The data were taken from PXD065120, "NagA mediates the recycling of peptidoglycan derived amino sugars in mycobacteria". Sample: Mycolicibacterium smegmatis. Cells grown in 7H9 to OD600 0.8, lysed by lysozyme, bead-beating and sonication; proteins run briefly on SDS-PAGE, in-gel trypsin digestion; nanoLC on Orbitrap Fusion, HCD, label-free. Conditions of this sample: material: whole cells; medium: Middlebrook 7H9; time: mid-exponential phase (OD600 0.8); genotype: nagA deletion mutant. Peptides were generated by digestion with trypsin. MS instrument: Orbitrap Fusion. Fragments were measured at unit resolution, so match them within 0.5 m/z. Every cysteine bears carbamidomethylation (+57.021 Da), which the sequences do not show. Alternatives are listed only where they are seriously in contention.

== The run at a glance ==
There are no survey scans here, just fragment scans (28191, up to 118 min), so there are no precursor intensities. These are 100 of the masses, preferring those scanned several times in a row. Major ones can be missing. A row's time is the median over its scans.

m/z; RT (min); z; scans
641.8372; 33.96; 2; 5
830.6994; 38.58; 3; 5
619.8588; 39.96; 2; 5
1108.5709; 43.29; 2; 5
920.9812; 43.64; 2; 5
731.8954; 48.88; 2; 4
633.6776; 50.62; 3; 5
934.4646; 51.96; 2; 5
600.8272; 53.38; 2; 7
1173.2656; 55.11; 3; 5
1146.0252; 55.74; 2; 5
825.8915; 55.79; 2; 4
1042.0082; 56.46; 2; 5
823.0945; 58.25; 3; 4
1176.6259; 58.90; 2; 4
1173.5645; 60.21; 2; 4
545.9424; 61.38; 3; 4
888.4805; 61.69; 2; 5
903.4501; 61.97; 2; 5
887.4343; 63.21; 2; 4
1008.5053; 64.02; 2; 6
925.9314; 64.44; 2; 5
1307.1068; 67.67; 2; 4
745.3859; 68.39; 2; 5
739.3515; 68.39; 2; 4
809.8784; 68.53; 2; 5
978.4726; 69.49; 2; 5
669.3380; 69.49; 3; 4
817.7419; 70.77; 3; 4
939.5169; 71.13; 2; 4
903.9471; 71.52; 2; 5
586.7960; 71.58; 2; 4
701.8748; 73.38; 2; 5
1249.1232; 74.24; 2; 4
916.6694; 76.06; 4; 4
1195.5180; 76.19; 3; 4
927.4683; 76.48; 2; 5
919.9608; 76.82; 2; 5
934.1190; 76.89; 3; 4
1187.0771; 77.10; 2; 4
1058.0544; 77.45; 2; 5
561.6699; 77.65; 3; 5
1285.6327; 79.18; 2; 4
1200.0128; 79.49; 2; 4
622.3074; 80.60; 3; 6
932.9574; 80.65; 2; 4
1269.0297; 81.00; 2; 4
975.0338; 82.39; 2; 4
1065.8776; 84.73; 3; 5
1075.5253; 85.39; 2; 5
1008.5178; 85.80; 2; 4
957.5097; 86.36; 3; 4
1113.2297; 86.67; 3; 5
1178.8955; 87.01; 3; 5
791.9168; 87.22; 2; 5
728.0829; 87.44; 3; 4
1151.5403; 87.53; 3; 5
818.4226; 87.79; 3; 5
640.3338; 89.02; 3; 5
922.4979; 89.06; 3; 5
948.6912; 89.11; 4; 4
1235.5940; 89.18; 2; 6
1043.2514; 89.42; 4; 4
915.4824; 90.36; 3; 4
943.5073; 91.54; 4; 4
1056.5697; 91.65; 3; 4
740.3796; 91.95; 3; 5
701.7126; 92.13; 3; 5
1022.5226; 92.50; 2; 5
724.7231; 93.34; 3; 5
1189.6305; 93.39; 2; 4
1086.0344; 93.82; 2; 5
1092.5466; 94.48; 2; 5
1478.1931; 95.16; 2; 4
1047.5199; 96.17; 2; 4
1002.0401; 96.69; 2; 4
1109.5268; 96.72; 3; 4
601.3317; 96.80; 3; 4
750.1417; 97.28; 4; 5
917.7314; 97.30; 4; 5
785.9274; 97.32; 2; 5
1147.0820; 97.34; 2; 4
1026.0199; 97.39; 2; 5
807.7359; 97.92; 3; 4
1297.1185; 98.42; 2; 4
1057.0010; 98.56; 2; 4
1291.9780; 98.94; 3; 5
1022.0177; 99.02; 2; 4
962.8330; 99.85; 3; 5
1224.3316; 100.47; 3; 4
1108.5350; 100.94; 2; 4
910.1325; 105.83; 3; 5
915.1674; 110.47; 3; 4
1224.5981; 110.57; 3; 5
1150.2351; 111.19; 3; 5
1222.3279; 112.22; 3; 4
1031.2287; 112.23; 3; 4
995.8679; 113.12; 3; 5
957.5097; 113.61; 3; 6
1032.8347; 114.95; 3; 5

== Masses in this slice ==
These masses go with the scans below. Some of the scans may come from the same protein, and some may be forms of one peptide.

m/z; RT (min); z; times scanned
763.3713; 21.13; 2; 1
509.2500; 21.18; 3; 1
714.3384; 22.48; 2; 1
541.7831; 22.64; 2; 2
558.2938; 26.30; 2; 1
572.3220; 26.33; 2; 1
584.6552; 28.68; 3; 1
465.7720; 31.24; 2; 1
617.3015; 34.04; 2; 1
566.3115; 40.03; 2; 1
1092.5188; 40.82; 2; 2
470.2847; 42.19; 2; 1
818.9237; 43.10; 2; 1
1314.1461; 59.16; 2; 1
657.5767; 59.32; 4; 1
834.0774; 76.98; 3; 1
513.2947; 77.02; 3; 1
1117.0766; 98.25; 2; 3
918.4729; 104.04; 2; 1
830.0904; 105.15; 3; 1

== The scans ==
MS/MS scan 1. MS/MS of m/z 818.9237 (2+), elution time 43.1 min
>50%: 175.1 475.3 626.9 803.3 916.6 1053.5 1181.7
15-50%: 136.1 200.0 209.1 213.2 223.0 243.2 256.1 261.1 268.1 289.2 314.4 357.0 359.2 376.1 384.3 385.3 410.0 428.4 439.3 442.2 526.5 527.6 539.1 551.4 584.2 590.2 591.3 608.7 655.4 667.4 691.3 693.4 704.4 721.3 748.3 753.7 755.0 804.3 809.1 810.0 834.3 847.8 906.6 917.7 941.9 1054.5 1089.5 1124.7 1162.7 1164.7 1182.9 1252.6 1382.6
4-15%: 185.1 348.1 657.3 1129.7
Hits:
1. AALEAGAHIVNDVSGGR | 99%
Annotated peaks:
- 175.1: y1
- 256.1: b3
- 289.2: y3
- 359.2: y4-NH3
- 376.1: y4
- 428.4: a5
- 475.3: y5
- 527.6: y10(2+)
- 584.2: b7
- 590.2: y6
- 591.3: y12(2+)
- 626.9: y13(2+)
- 691.3: y14(2+)
- 704.4: y7
- 721.3: b8
- 803.3: y8
- 804.3: y8 13C
- 810.0: prec-H2O(2+)
- 834.3: b9
- 916.6: y9
- 917.7: y9 13C
- 1053.5: y10
- 1054.5: y10 13C
- 1124.7: y11
- 1162.7: b12
- 1181.7: y12
- 1182.9: y12 13C
- 1252.6: y13

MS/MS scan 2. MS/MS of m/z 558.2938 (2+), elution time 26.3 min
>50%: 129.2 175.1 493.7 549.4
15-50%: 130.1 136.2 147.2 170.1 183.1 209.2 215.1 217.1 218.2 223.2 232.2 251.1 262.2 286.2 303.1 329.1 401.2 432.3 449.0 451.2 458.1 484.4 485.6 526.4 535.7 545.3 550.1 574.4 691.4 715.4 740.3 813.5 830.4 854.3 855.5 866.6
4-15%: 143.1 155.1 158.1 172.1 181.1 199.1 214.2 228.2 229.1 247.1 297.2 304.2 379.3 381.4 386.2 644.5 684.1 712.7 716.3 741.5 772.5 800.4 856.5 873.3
Hits:
1. ERDGLLEAGR | 99%
Annotated peaks:
- 158.1: y1-NH3
- 175.1: y1
- 214.2: y2-H2O
- 215.1: y2-NH3
- 232.2: y2
- 303.1: y3
- 401.2: b3
- 432.3: y4
- 458.1: b4
- 493.7: y9(2+)
- 545.3: y5
- 549.4: prec-H2O(2+)
- 715.4: y7
- 716.3: y7 13C
- 813.5: b7
- 830.4: y8

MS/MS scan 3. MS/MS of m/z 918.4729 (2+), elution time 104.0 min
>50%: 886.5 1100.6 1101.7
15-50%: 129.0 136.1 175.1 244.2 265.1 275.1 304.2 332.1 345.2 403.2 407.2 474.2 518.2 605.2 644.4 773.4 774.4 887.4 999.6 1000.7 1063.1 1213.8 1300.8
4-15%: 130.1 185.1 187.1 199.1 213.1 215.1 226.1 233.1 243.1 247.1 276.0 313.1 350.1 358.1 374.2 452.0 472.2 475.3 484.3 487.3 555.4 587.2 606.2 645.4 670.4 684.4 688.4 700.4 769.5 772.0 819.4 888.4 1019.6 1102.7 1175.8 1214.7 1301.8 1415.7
Hits:
1. EYGADSITILEGLEAVR | 99%
Annotated peaks:
- 136.1: immonium Y
- 175.1: y1
- 265.1: a2
- 275.1: b2-H2O
- 332.1: b3-H2O
- 345.2: y3
- 350.1: b3
- 403.2: b4-H2O
- 474.2: y4
- 518.2: b5-H2O
- 605.2: b6-H2O
- 644.4: y6
- 645.4: y6 13C
- 773.4: y7
- 774.4: y7 13C
- 819.4: b8-H2O
- 886.5: y8
- 887.4: y8 13C
- 999.6: y9
- 1000.7: y9 13C
- 1100.6: y10
- 1101.7: y10 13C
- 1213.8: y11
- 1214.7: y11 13C
- 1300.8: y12
- 1301.8: y12 13C
- 1415.7: y13

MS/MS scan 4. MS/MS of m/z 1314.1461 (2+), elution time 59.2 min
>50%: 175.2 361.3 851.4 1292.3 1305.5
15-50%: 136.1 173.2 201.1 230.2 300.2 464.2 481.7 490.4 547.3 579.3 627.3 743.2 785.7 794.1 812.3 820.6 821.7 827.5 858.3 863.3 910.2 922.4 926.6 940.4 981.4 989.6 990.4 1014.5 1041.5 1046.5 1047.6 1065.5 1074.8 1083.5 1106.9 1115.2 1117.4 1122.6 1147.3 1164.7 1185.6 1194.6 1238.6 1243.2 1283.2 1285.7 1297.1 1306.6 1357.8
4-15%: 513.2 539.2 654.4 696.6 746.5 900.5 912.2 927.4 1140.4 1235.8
Hits:
1. TVVYPGHGDDTTLGAERPSLAEWR | 99%
Annotated peaks:
- 136.1: immonium Y
- 173.2: a2
- 175.2: y1
- 201.1: b2
- 300.2: b3
- 361.3: y2
- 490.4: y3
- 794.1: y14(2+)
- 851.4: y15(2+)
- 926.6: b9
- 927.4: b9 13C
- 1014.5: y8
- 1041.5: b10
- 1164.7: y21(2+)
- 1305.5: prec-H2O(2+)

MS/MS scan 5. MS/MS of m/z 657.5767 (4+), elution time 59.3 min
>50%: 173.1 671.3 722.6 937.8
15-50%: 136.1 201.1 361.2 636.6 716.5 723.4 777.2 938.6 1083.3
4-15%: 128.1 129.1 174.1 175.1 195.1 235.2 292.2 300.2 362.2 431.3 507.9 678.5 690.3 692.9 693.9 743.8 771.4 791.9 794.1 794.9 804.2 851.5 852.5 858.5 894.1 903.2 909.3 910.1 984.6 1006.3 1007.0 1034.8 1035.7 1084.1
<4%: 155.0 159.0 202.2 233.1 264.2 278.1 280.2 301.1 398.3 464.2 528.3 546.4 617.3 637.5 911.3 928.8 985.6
The same neutral mass as scan 4, in a different charge state and at about the same time. The peaks in common include scan 4's b2, b3, y2, y14(2+) and y15(2+).
Hits:
1. TVVYPGHGDDTTLGAERPSLAEWR | 99%
Annotated peaks:
- 136.1: immonium Y
- 159.0: immonium W
- 173.1: a2
- 201.1: b2
- 300.2: b3
- 361.2: y2
- 362.2: y2 13C
- 507.9: y8(2+)
- 617.3: b6
- 636.6: y11(2+)
- 671.3: y18(3+)
- 690.3: y19(3+)
- 692.9: y12(2+)
- 722.6: y20(3+)
- 777.2: y21(3+)
- 794.1: y14(2+)
- 851.5: y15(2+)
- 858.5: y7
- 909.3: y16(2+)
- 937.8: y17(2+)
- 1006.3: y18(2+)
- 1034.8: y19(2+)
- 1083.3: y20(2+)

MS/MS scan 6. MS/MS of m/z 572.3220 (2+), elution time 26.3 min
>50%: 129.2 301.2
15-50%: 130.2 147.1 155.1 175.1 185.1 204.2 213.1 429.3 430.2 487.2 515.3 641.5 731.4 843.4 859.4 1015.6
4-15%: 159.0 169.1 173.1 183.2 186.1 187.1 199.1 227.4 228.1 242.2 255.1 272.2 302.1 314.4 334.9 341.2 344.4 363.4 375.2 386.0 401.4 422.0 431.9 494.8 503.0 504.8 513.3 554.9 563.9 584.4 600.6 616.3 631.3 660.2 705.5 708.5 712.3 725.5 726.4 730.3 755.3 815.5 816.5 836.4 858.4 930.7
Hits:
1. KSATDIGGLPGK | 99%
Annotated peaks:
- 129.2: y1-H2O
- 147.1: y1
- 199.1: b2-NH3
- 204.2: y2
- 301.2: y3
- 429.3: y9(2+)
- 616.3: b6
- 641.5: y7
- 712.3: b8-H2O
- 730.3: b8
- 843.4: b9
- 1015.6: y11

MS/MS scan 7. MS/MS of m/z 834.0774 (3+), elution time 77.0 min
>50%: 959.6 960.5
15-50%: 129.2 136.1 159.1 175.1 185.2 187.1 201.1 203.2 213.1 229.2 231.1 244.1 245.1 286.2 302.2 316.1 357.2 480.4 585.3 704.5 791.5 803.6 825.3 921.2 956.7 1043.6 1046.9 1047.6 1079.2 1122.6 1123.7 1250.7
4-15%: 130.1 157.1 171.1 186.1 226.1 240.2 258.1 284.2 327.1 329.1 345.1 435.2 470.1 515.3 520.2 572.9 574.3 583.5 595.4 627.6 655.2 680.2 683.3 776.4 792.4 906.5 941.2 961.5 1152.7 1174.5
Hits:
1. TENPM(ox)AAQYLDKYPANIEFIR | 99%
Annotated peaks:
- 136.1: immonium Y
- 157.1: y1-H2O
- 175.1: y1
- 203.2: a2
- 213.1: b2-H2O
- 231.1: b2
- 327.1: b3-H2O
- 345.1: b3
- 435.2: y3
- 480.4: y8(2+)
- 683.3: y11(2+)
- 791.5: y6
- 921.2: y15(2+)
- 956.7: y16(2+)
- 959.6: y8
- 960.5: y8 13C
- 1122.6: y9
- 1250.7: y10 or b11

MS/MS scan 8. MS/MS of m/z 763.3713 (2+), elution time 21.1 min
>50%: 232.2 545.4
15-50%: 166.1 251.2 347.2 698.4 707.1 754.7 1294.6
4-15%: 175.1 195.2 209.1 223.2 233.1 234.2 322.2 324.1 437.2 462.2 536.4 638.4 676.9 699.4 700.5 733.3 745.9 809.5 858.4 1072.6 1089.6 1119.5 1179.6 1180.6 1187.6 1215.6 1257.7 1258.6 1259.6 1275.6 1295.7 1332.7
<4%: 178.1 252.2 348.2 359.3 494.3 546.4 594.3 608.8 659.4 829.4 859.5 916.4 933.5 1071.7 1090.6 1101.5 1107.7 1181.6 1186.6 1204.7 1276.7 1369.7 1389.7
Hits:
1. IHADGSVEVRDDGR | 99%
Annotated peaks:
- 175.1: y1
- 223.2: a2
- 232.2: y2
- 234.2: b2-NH3
- 251.2: b2
- 322.2: b3
- 347.2: y3
- 437.2: b4
- 462.2: y4
- 494.3: b5
- 536.4: y10-H2O(2+)
- 545.4: y10(2+)
- 638.4: y12(2+)
- 707.1: y13(2+)
- 754.7: prec-H2O(2+)
- 809.5: b8
- 829.4: y7-NH3
- 1071.7: y10-H2O
- 1072.6: y10-NH3
- 1089.6: y10
- 1090.6: y10 13C
- 1179.6: b11
- 1180.6: b11 13C
- 1186.6: y11-H2O
- 1187.6: y11-NH3
- 1204.7: y11
- 1257.7: y12-H2O
- 1258.6: y12-NH3
- 1259.6: y12-NH3 13C
- 1275.6: y12
- 1294.6: b12
- 1295.7: b12 13C

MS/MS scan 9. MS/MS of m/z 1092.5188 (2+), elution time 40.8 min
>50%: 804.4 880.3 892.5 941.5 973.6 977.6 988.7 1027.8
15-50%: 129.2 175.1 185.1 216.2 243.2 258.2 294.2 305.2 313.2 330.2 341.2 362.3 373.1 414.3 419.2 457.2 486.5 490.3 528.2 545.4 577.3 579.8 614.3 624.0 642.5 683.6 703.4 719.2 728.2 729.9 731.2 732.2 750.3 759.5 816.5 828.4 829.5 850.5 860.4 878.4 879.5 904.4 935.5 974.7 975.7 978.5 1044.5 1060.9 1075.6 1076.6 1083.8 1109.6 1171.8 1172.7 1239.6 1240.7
Hits:
1. STDPSKSELYVVEGDSAGGSAK | 99%
Annotated peaks:
- 129.2: y1-H2O
- 305.2: y3
- 362.3: y4
- 373.1: a4
- 419.2: y5
- 490.3: y6
- 577.3: y7
- 703.4: b7
- 804.4: b15(2+) or a8
- 860.4: y10-H2O
- 878.4: y10
- 892.5: y18(2+)
- 941.5: y19(2+)
- 977.6: y11
- 978.5: y11 13C
- 1076.6: y12
- 1083.8: prec-H2O(2+)
- 1239.6: y13
- 1240.7: y13 13C

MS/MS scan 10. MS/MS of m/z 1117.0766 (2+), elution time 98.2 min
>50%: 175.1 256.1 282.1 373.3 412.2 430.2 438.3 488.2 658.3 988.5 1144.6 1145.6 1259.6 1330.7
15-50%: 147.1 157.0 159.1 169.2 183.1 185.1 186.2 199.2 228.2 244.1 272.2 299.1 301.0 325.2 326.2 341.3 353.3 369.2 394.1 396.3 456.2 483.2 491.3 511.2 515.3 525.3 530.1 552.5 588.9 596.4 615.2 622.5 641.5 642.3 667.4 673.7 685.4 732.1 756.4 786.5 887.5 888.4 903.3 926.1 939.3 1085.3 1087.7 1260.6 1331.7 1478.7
Hits:
1. SSSPALAAAFADGVTTQGLDVVR | 99%
Annotated peaks:
- 147.1: a2
- 157.0: b2-H2O
- 175.1: y1 or b2
- 244.1: b3-H2O
- 256.1: y2-H2O
- 373.3: y3
- 412.2: b5-H2O
- 430.2: b5
- 488.2: y4
- 515.3: a6
- 525.3: b6-H2O
- 596.4: b7-H2O
- 658.3: y6
- 667.4: b8-H2O
- 685.4: b8
- 756.4: b9
- 786.5: y7
- 887.5: y8
- 988.5: y9
- 1087.7: y10
- 1144.6: y11
- 1145.6: y11 13C
- 1259.6: y12
- 1260.6: y12 13C
- 1330.7: y13
- 1331.7: y13 13C

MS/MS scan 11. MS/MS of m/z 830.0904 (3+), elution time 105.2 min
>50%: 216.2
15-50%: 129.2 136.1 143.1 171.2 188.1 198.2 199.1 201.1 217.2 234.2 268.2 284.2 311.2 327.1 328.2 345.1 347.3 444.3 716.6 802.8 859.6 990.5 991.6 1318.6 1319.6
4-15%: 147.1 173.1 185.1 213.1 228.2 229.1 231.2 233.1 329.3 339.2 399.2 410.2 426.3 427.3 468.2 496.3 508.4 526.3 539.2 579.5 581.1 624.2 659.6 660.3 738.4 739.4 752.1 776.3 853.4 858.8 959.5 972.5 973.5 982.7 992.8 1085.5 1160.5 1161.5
Hits:
1. NTEVQSIITALGTGIHDEFDISK | 99%
Annotated peaks:
- 147.1: y1
- 188.1: a2
- 216.2: b2
- 234.2: y2
- 327.1: b3-H2O
- 345.1: b3
- 347.3: y3
- 426.3: b4-H2O
- 444.3: b4 or y4-H2O
- 581.1: y10(2+)
- 660.3: y12(2+)
- 716.6: y13(2+)
- 738.4: y6
- 752.1: y14(2+)
- 802.8: y15(2+)
- 853.4: y7
- 972.5: y8-H2O
- 990.5: y8
- 991.6: y8 13C
- 1160.5: y10
- 1161.5: y10 13C
- 1318.6: y12
- 1319.6: y12 13C

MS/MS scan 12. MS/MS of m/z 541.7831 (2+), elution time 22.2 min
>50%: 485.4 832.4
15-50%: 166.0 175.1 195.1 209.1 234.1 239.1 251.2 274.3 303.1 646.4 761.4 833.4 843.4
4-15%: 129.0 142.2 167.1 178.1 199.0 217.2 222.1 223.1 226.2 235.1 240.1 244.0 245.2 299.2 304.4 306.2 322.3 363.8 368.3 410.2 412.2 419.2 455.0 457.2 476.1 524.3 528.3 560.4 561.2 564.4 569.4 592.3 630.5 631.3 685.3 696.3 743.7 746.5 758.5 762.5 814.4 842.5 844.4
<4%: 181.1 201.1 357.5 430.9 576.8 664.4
Compared with scan 8, the neutral mass is about 443.18 Da lighter. Recurring here: scan 8's b2, b3 and y1. Moved by the same mass, divided by the ion's charge: scan 8's y10 to 646.4 (y6 here), y11 to 761.4 (y7 here), y12 to 832.4 (y8 here), y13(2+) to 485.4 (y9(2+) here).
Hits:
1. IHADGSVEVR | 99%
Annotated peaks:
- 175.1: y1
- 223.1: a2
- 234.1: b2-NH3
- 251.2: b2
- 274.3: y2
- 322.3: b3
- 419.2: b4-H2O
- 485.4: y9(2+)
- 646.4: y6
- 761.4: y7
- 762.5: y7 13C
- 814.4: y8-H2O
- 832.4: y8
- 833.4: y8 13C

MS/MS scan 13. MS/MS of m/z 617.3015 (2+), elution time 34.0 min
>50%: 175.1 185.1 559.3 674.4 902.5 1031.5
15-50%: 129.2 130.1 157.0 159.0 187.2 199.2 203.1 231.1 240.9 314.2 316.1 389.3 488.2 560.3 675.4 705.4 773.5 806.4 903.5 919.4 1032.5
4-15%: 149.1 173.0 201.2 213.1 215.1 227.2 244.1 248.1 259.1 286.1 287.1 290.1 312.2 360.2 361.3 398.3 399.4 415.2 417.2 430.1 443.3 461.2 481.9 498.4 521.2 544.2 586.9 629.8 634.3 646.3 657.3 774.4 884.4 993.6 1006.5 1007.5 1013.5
Hits:
1. TTEEVDAVVDR | 99%
Annotated peaks:
- 175.1: y1 or a2
- 185.1: b2-H2O
- 203.1: b2
- 290.1: y2
- 314.2: b3-H2O
- 389.3: y3
- 461.2: b4
- 488.2: y4
- 559.3: y5
- 674.4: y6
- 773.5: y7
- 774.4: y7 13C
- 902.5: y8
- 903.5: y8 13C
- 1013.5: y9-H2O
- 1031.5: y9
- 1032.5: y9 13C

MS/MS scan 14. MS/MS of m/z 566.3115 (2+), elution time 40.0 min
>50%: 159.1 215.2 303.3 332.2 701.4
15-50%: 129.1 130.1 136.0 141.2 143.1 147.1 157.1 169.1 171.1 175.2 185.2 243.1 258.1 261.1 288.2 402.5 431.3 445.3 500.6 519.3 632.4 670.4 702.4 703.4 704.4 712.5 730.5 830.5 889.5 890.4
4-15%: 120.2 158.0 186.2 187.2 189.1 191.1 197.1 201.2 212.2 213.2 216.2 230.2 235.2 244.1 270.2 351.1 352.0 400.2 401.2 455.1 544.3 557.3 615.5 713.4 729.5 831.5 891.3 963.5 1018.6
Hits:
1. IEWALTDKR | 98%
Annotated peaks:
- 157.1: y1-H2O
- 159.1: immonium W
- 175.2: y1
- 215.2: a2
- 243.1: b2
- 303.3: y2
- 400.2: y3-H2O
- 401.2: a3 or y3-NH3
- 445.3: y7(2+)
- 519.3: y4
- 557.3: prec-H2O(2+)
- 632.4: y5
- 703.4: y6
- 704.4: y6 13C
- 889.5: y7
- 890.4: y7 13C
- 1018.6: y8

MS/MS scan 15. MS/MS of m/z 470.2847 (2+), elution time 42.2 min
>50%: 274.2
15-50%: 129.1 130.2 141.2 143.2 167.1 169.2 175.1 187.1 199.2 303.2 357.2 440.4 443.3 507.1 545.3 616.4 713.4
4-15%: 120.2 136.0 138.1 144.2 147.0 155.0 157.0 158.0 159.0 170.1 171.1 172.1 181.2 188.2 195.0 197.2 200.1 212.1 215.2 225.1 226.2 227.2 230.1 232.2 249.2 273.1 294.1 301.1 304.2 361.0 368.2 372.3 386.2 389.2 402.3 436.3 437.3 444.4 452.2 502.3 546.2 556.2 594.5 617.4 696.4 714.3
Hits:
1. LIPAGVDVR | 99%
Annotated peaks:
- 157.0: y1-H2O
- 158.0: y1-NH3
- 175.1: y1
- 199.2: a2
- 227.2: b2
- 274.2: y2
- 357.2: y7(2+)
- 389.2: y3
- 452.2: b5
- 545.3: y5
- 546.2: y5 13C
- 616.4: y6
- 617.4: y6 13C
- 696.4: y7-NH3
- 713.4: y7
- 714.3: y7 13C

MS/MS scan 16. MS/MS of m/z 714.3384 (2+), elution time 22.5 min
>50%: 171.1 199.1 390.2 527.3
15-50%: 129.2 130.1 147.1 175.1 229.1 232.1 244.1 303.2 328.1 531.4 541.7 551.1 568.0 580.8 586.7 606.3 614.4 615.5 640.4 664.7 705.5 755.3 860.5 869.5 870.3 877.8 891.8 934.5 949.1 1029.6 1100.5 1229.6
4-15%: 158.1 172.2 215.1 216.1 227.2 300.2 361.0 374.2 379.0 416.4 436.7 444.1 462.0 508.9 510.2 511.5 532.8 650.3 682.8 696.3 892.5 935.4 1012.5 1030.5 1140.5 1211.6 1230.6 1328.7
Hits:
1. VVEACNDLHSAGR | 99%
Annotated peaks:
- 158.1: y1-NH3
- 171.1: a2
- 175.1: y1
- 199.1: b2
- 215.1: y2-NH3
- 232.1: y2
- 300.2: a3
- 303.2: y3
- 328.1: b3
- 390.2: y4
- 510.2: y5-NH3
- 527.3: y5
- 615.5: y11(2+)
- 640.4: y6
- 705.5: prec-H2O(2+)
- 755.3: y7
- 869.5: y8
- 870.3: y8 13C
- 1012.5: y9-NH3
- 1029.6: y9
- 1030.5: y9 13C
- 1100.5: y10
- 1229.6: y11
- 1230.6: y11 13C
- 1328.7: y12

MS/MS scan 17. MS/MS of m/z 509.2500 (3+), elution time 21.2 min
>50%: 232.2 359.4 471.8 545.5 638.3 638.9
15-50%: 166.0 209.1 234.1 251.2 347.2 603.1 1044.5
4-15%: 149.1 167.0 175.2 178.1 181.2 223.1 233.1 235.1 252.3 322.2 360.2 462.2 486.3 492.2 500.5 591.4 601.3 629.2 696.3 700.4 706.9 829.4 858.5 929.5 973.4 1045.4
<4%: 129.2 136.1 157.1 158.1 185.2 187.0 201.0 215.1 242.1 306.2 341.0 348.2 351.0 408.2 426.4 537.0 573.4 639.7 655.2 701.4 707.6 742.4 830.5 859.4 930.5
Same neutral mass as scan 8, in a different charge state and at about the same time. The peaks in common include that scan's b3, y1, y2, y3, y4, y10(2+), y12(2+) and y13(2+).
Hits:
1. IHADGSVEVRDDGR | 99%
Annotated peaks:
- 157.1: y1-H2O
- 158.1: y1-NH3
- 175.2: y1
- 223.1: a2
- 232.2: y2
- 251.2: b2
- 322.2: b3
- 347.2: y3
- 359.4: y6(2+)
- 462.2: y4
- 471.8: y13(3+)
- 545.5: y10(2+)
- 601.3: y5-NH3
- 603.1: y11(2+)
- 638.3: y12(2+)
- 706.9: y13(2+)
- 829.4: y7-NH3
- 830.5: y7-NH3 13C

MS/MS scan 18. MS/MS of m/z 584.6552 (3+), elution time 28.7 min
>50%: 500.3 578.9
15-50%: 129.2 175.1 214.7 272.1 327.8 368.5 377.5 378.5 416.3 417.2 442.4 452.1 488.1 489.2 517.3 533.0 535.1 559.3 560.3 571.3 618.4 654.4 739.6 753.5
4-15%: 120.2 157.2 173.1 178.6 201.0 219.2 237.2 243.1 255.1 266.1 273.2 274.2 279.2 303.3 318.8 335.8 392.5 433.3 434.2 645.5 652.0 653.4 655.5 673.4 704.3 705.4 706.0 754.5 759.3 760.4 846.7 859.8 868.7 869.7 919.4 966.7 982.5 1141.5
Hits:
1. RRDELITDVHTAAVR | 99%
Annotated peaks:
- 157.2: b2(2+) or y1-H2O
- 173.1: y3(2+)
- 175.1: y1
- 214.7: b3(2+)
- 274.2: y2
- 279.2: b4(2+)
- 327.8: y6(2+)
- 335.8: b5(2+)
- 377.5: y7(2+)
- 392.5: b6(2+)
- 416.3: y4
- 500.3: b8(2+)
- 517.3: y5
- 578.9: prec-H2O(3+)
- 618.4: b10(2+)
- 653.4: b5-NH3
- 654.4: y6
- 753.5: y7
- 754.5: y7 13C

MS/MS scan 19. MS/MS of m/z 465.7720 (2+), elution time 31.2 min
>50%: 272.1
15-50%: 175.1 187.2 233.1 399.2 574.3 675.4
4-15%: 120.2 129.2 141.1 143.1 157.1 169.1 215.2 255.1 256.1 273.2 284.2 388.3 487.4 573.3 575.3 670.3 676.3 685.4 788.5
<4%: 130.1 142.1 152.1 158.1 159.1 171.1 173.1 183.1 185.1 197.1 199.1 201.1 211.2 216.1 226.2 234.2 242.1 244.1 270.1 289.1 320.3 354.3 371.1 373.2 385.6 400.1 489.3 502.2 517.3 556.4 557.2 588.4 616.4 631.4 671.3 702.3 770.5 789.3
Hits:
1. AALTSVVNR | 99%
Annotated peaks:
- 143.1: b2
- 157.1: y1-H2O
- 175.1: y1
- 244.1: y4(2+)
- 256.1: b3
- 272.1: y2-NH3
- 289.1: y2
- 388.3: y3
- 487.4: y4
- 556.4: y5-H2O
- 574.3: y5
- 575.3: y5 13C
- 675.4: y6
- 676.3: y6 13C
- 770.5: y7-H2O
- 788.5: y7
- 789.3: y7 13C

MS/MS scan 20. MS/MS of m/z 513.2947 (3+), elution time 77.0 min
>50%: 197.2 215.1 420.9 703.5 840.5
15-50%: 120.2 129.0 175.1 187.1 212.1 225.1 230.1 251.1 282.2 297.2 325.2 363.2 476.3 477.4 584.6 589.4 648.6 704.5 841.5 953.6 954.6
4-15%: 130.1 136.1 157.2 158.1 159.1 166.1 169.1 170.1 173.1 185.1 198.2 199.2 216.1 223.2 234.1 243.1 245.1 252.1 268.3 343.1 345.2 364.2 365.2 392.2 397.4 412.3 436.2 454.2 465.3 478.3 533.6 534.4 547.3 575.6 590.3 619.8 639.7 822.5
Hits:
1. EIGATIIHNLITSR | 99%
Annotated peaks:
- 157.2: y1-H2O
- 175.1: y1
- 215.1: a2
- 225.1: b2-H2O
- 243.1: b2
- 245.1: y2-NH3
- 282.2: b3-H2O
- 345.2: y3-H2O
- 363.2: y3
- 364.2: y3 13C
- 420.9: y7(2+)
- 454.2: b5-H2O
- 476.3: y4
- 477.4: y8(2+)
- 584.6: y10(2+)
- 589.4: y5
- 590.3: y5 13C
- 619.8: y11(2+)
- 648.6: y12(2+)
- 703.5: y6
- 704.5: y6 13C
- 822.5: y7-H2O
- 840.5: y7
- 841.5: y7 13C
- 953.6: y8
- 954.6: y8 13C

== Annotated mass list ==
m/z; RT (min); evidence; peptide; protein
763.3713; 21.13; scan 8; IHADGSVEVRDDGR; gyrB
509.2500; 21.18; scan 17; IHADGSVEVRDDGR; gyrB
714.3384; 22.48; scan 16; VVEACNDLHSAGR; fba
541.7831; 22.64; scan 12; IHADGSVEVR; gyrB
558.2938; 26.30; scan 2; ERDGLLEAGR; gyrB
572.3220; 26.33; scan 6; KSATDIGGLPGK; gyrB
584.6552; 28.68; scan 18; RRDELITDVHTAAVR; SIMPL domain-containing protein (A0R5J6)
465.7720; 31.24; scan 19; AALTSVVNR; gyrB
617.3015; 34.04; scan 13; TTEEVDAVVDR; Phosphomannomutase/phosphoglucomutase (A0QTG6)
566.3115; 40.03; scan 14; IEWALTDKR; SIMPL domain-containing protein (A0R5J6)
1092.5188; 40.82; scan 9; STDPSKSELYVVEGDSAGGSAK; gyrB
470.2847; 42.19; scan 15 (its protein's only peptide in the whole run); LIPAGVDVR; Exonuclease (I7FYW2) (rests on one peptide)
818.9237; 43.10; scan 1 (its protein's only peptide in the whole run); AALEAGAHIVNDVSGGR; folP1 (rests on one peptide)
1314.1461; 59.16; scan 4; TVVYPGHGDDTTLGAERPSLAEWR; Beta-lactamase-like protein (I7FFF0)
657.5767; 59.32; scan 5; TVVYPGHGDDTTLGAERPSLAEWR; Beta-lactamase-like protein (I7FFF0)
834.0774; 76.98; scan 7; TENPM(ox)AAQYLDKYPANIEFIR; Rv1174c (Q2YHI6)
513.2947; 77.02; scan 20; EIGATIIHNLITSR; Phosphomannomutase/phosphoglucomutase (A0QTG6)
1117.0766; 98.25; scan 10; SSSPALAAAFADGVTTQGLDVVR; Phosphomannomutase/phosphoglucomutase (A0QTG6)
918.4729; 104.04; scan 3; EYGADSITILEGLEAVR; gyrB
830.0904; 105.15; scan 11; NTEVQSIITALGTGIHDEFDISK; gyrB

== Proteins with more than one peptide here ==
- Scans 2, 3, 6, 8, 9, 11, 12, 17 and 19: 8 peptides of DNA gyrase subunit B (gyrB, A0QNE0). These scans cover residues 11-27, 69-82, 322-330, 430-441, 447-468, 499-521 and 586-595 of its 675 residues.
- Scans 10, 13 and 20: 3 peptides of Phosphomannomutase/phosphoglucomutase (MSMEG_1834, A0QTG6). These scans cover residues 57-79, 279-292 and 439-449 of its 472 residues.
- Scans 14 and 18: 2 peptides of SIMPL domain-containing protein (MSMEG_6215, A0R5J6). These scans cover residues 142-164 of its 241 residues.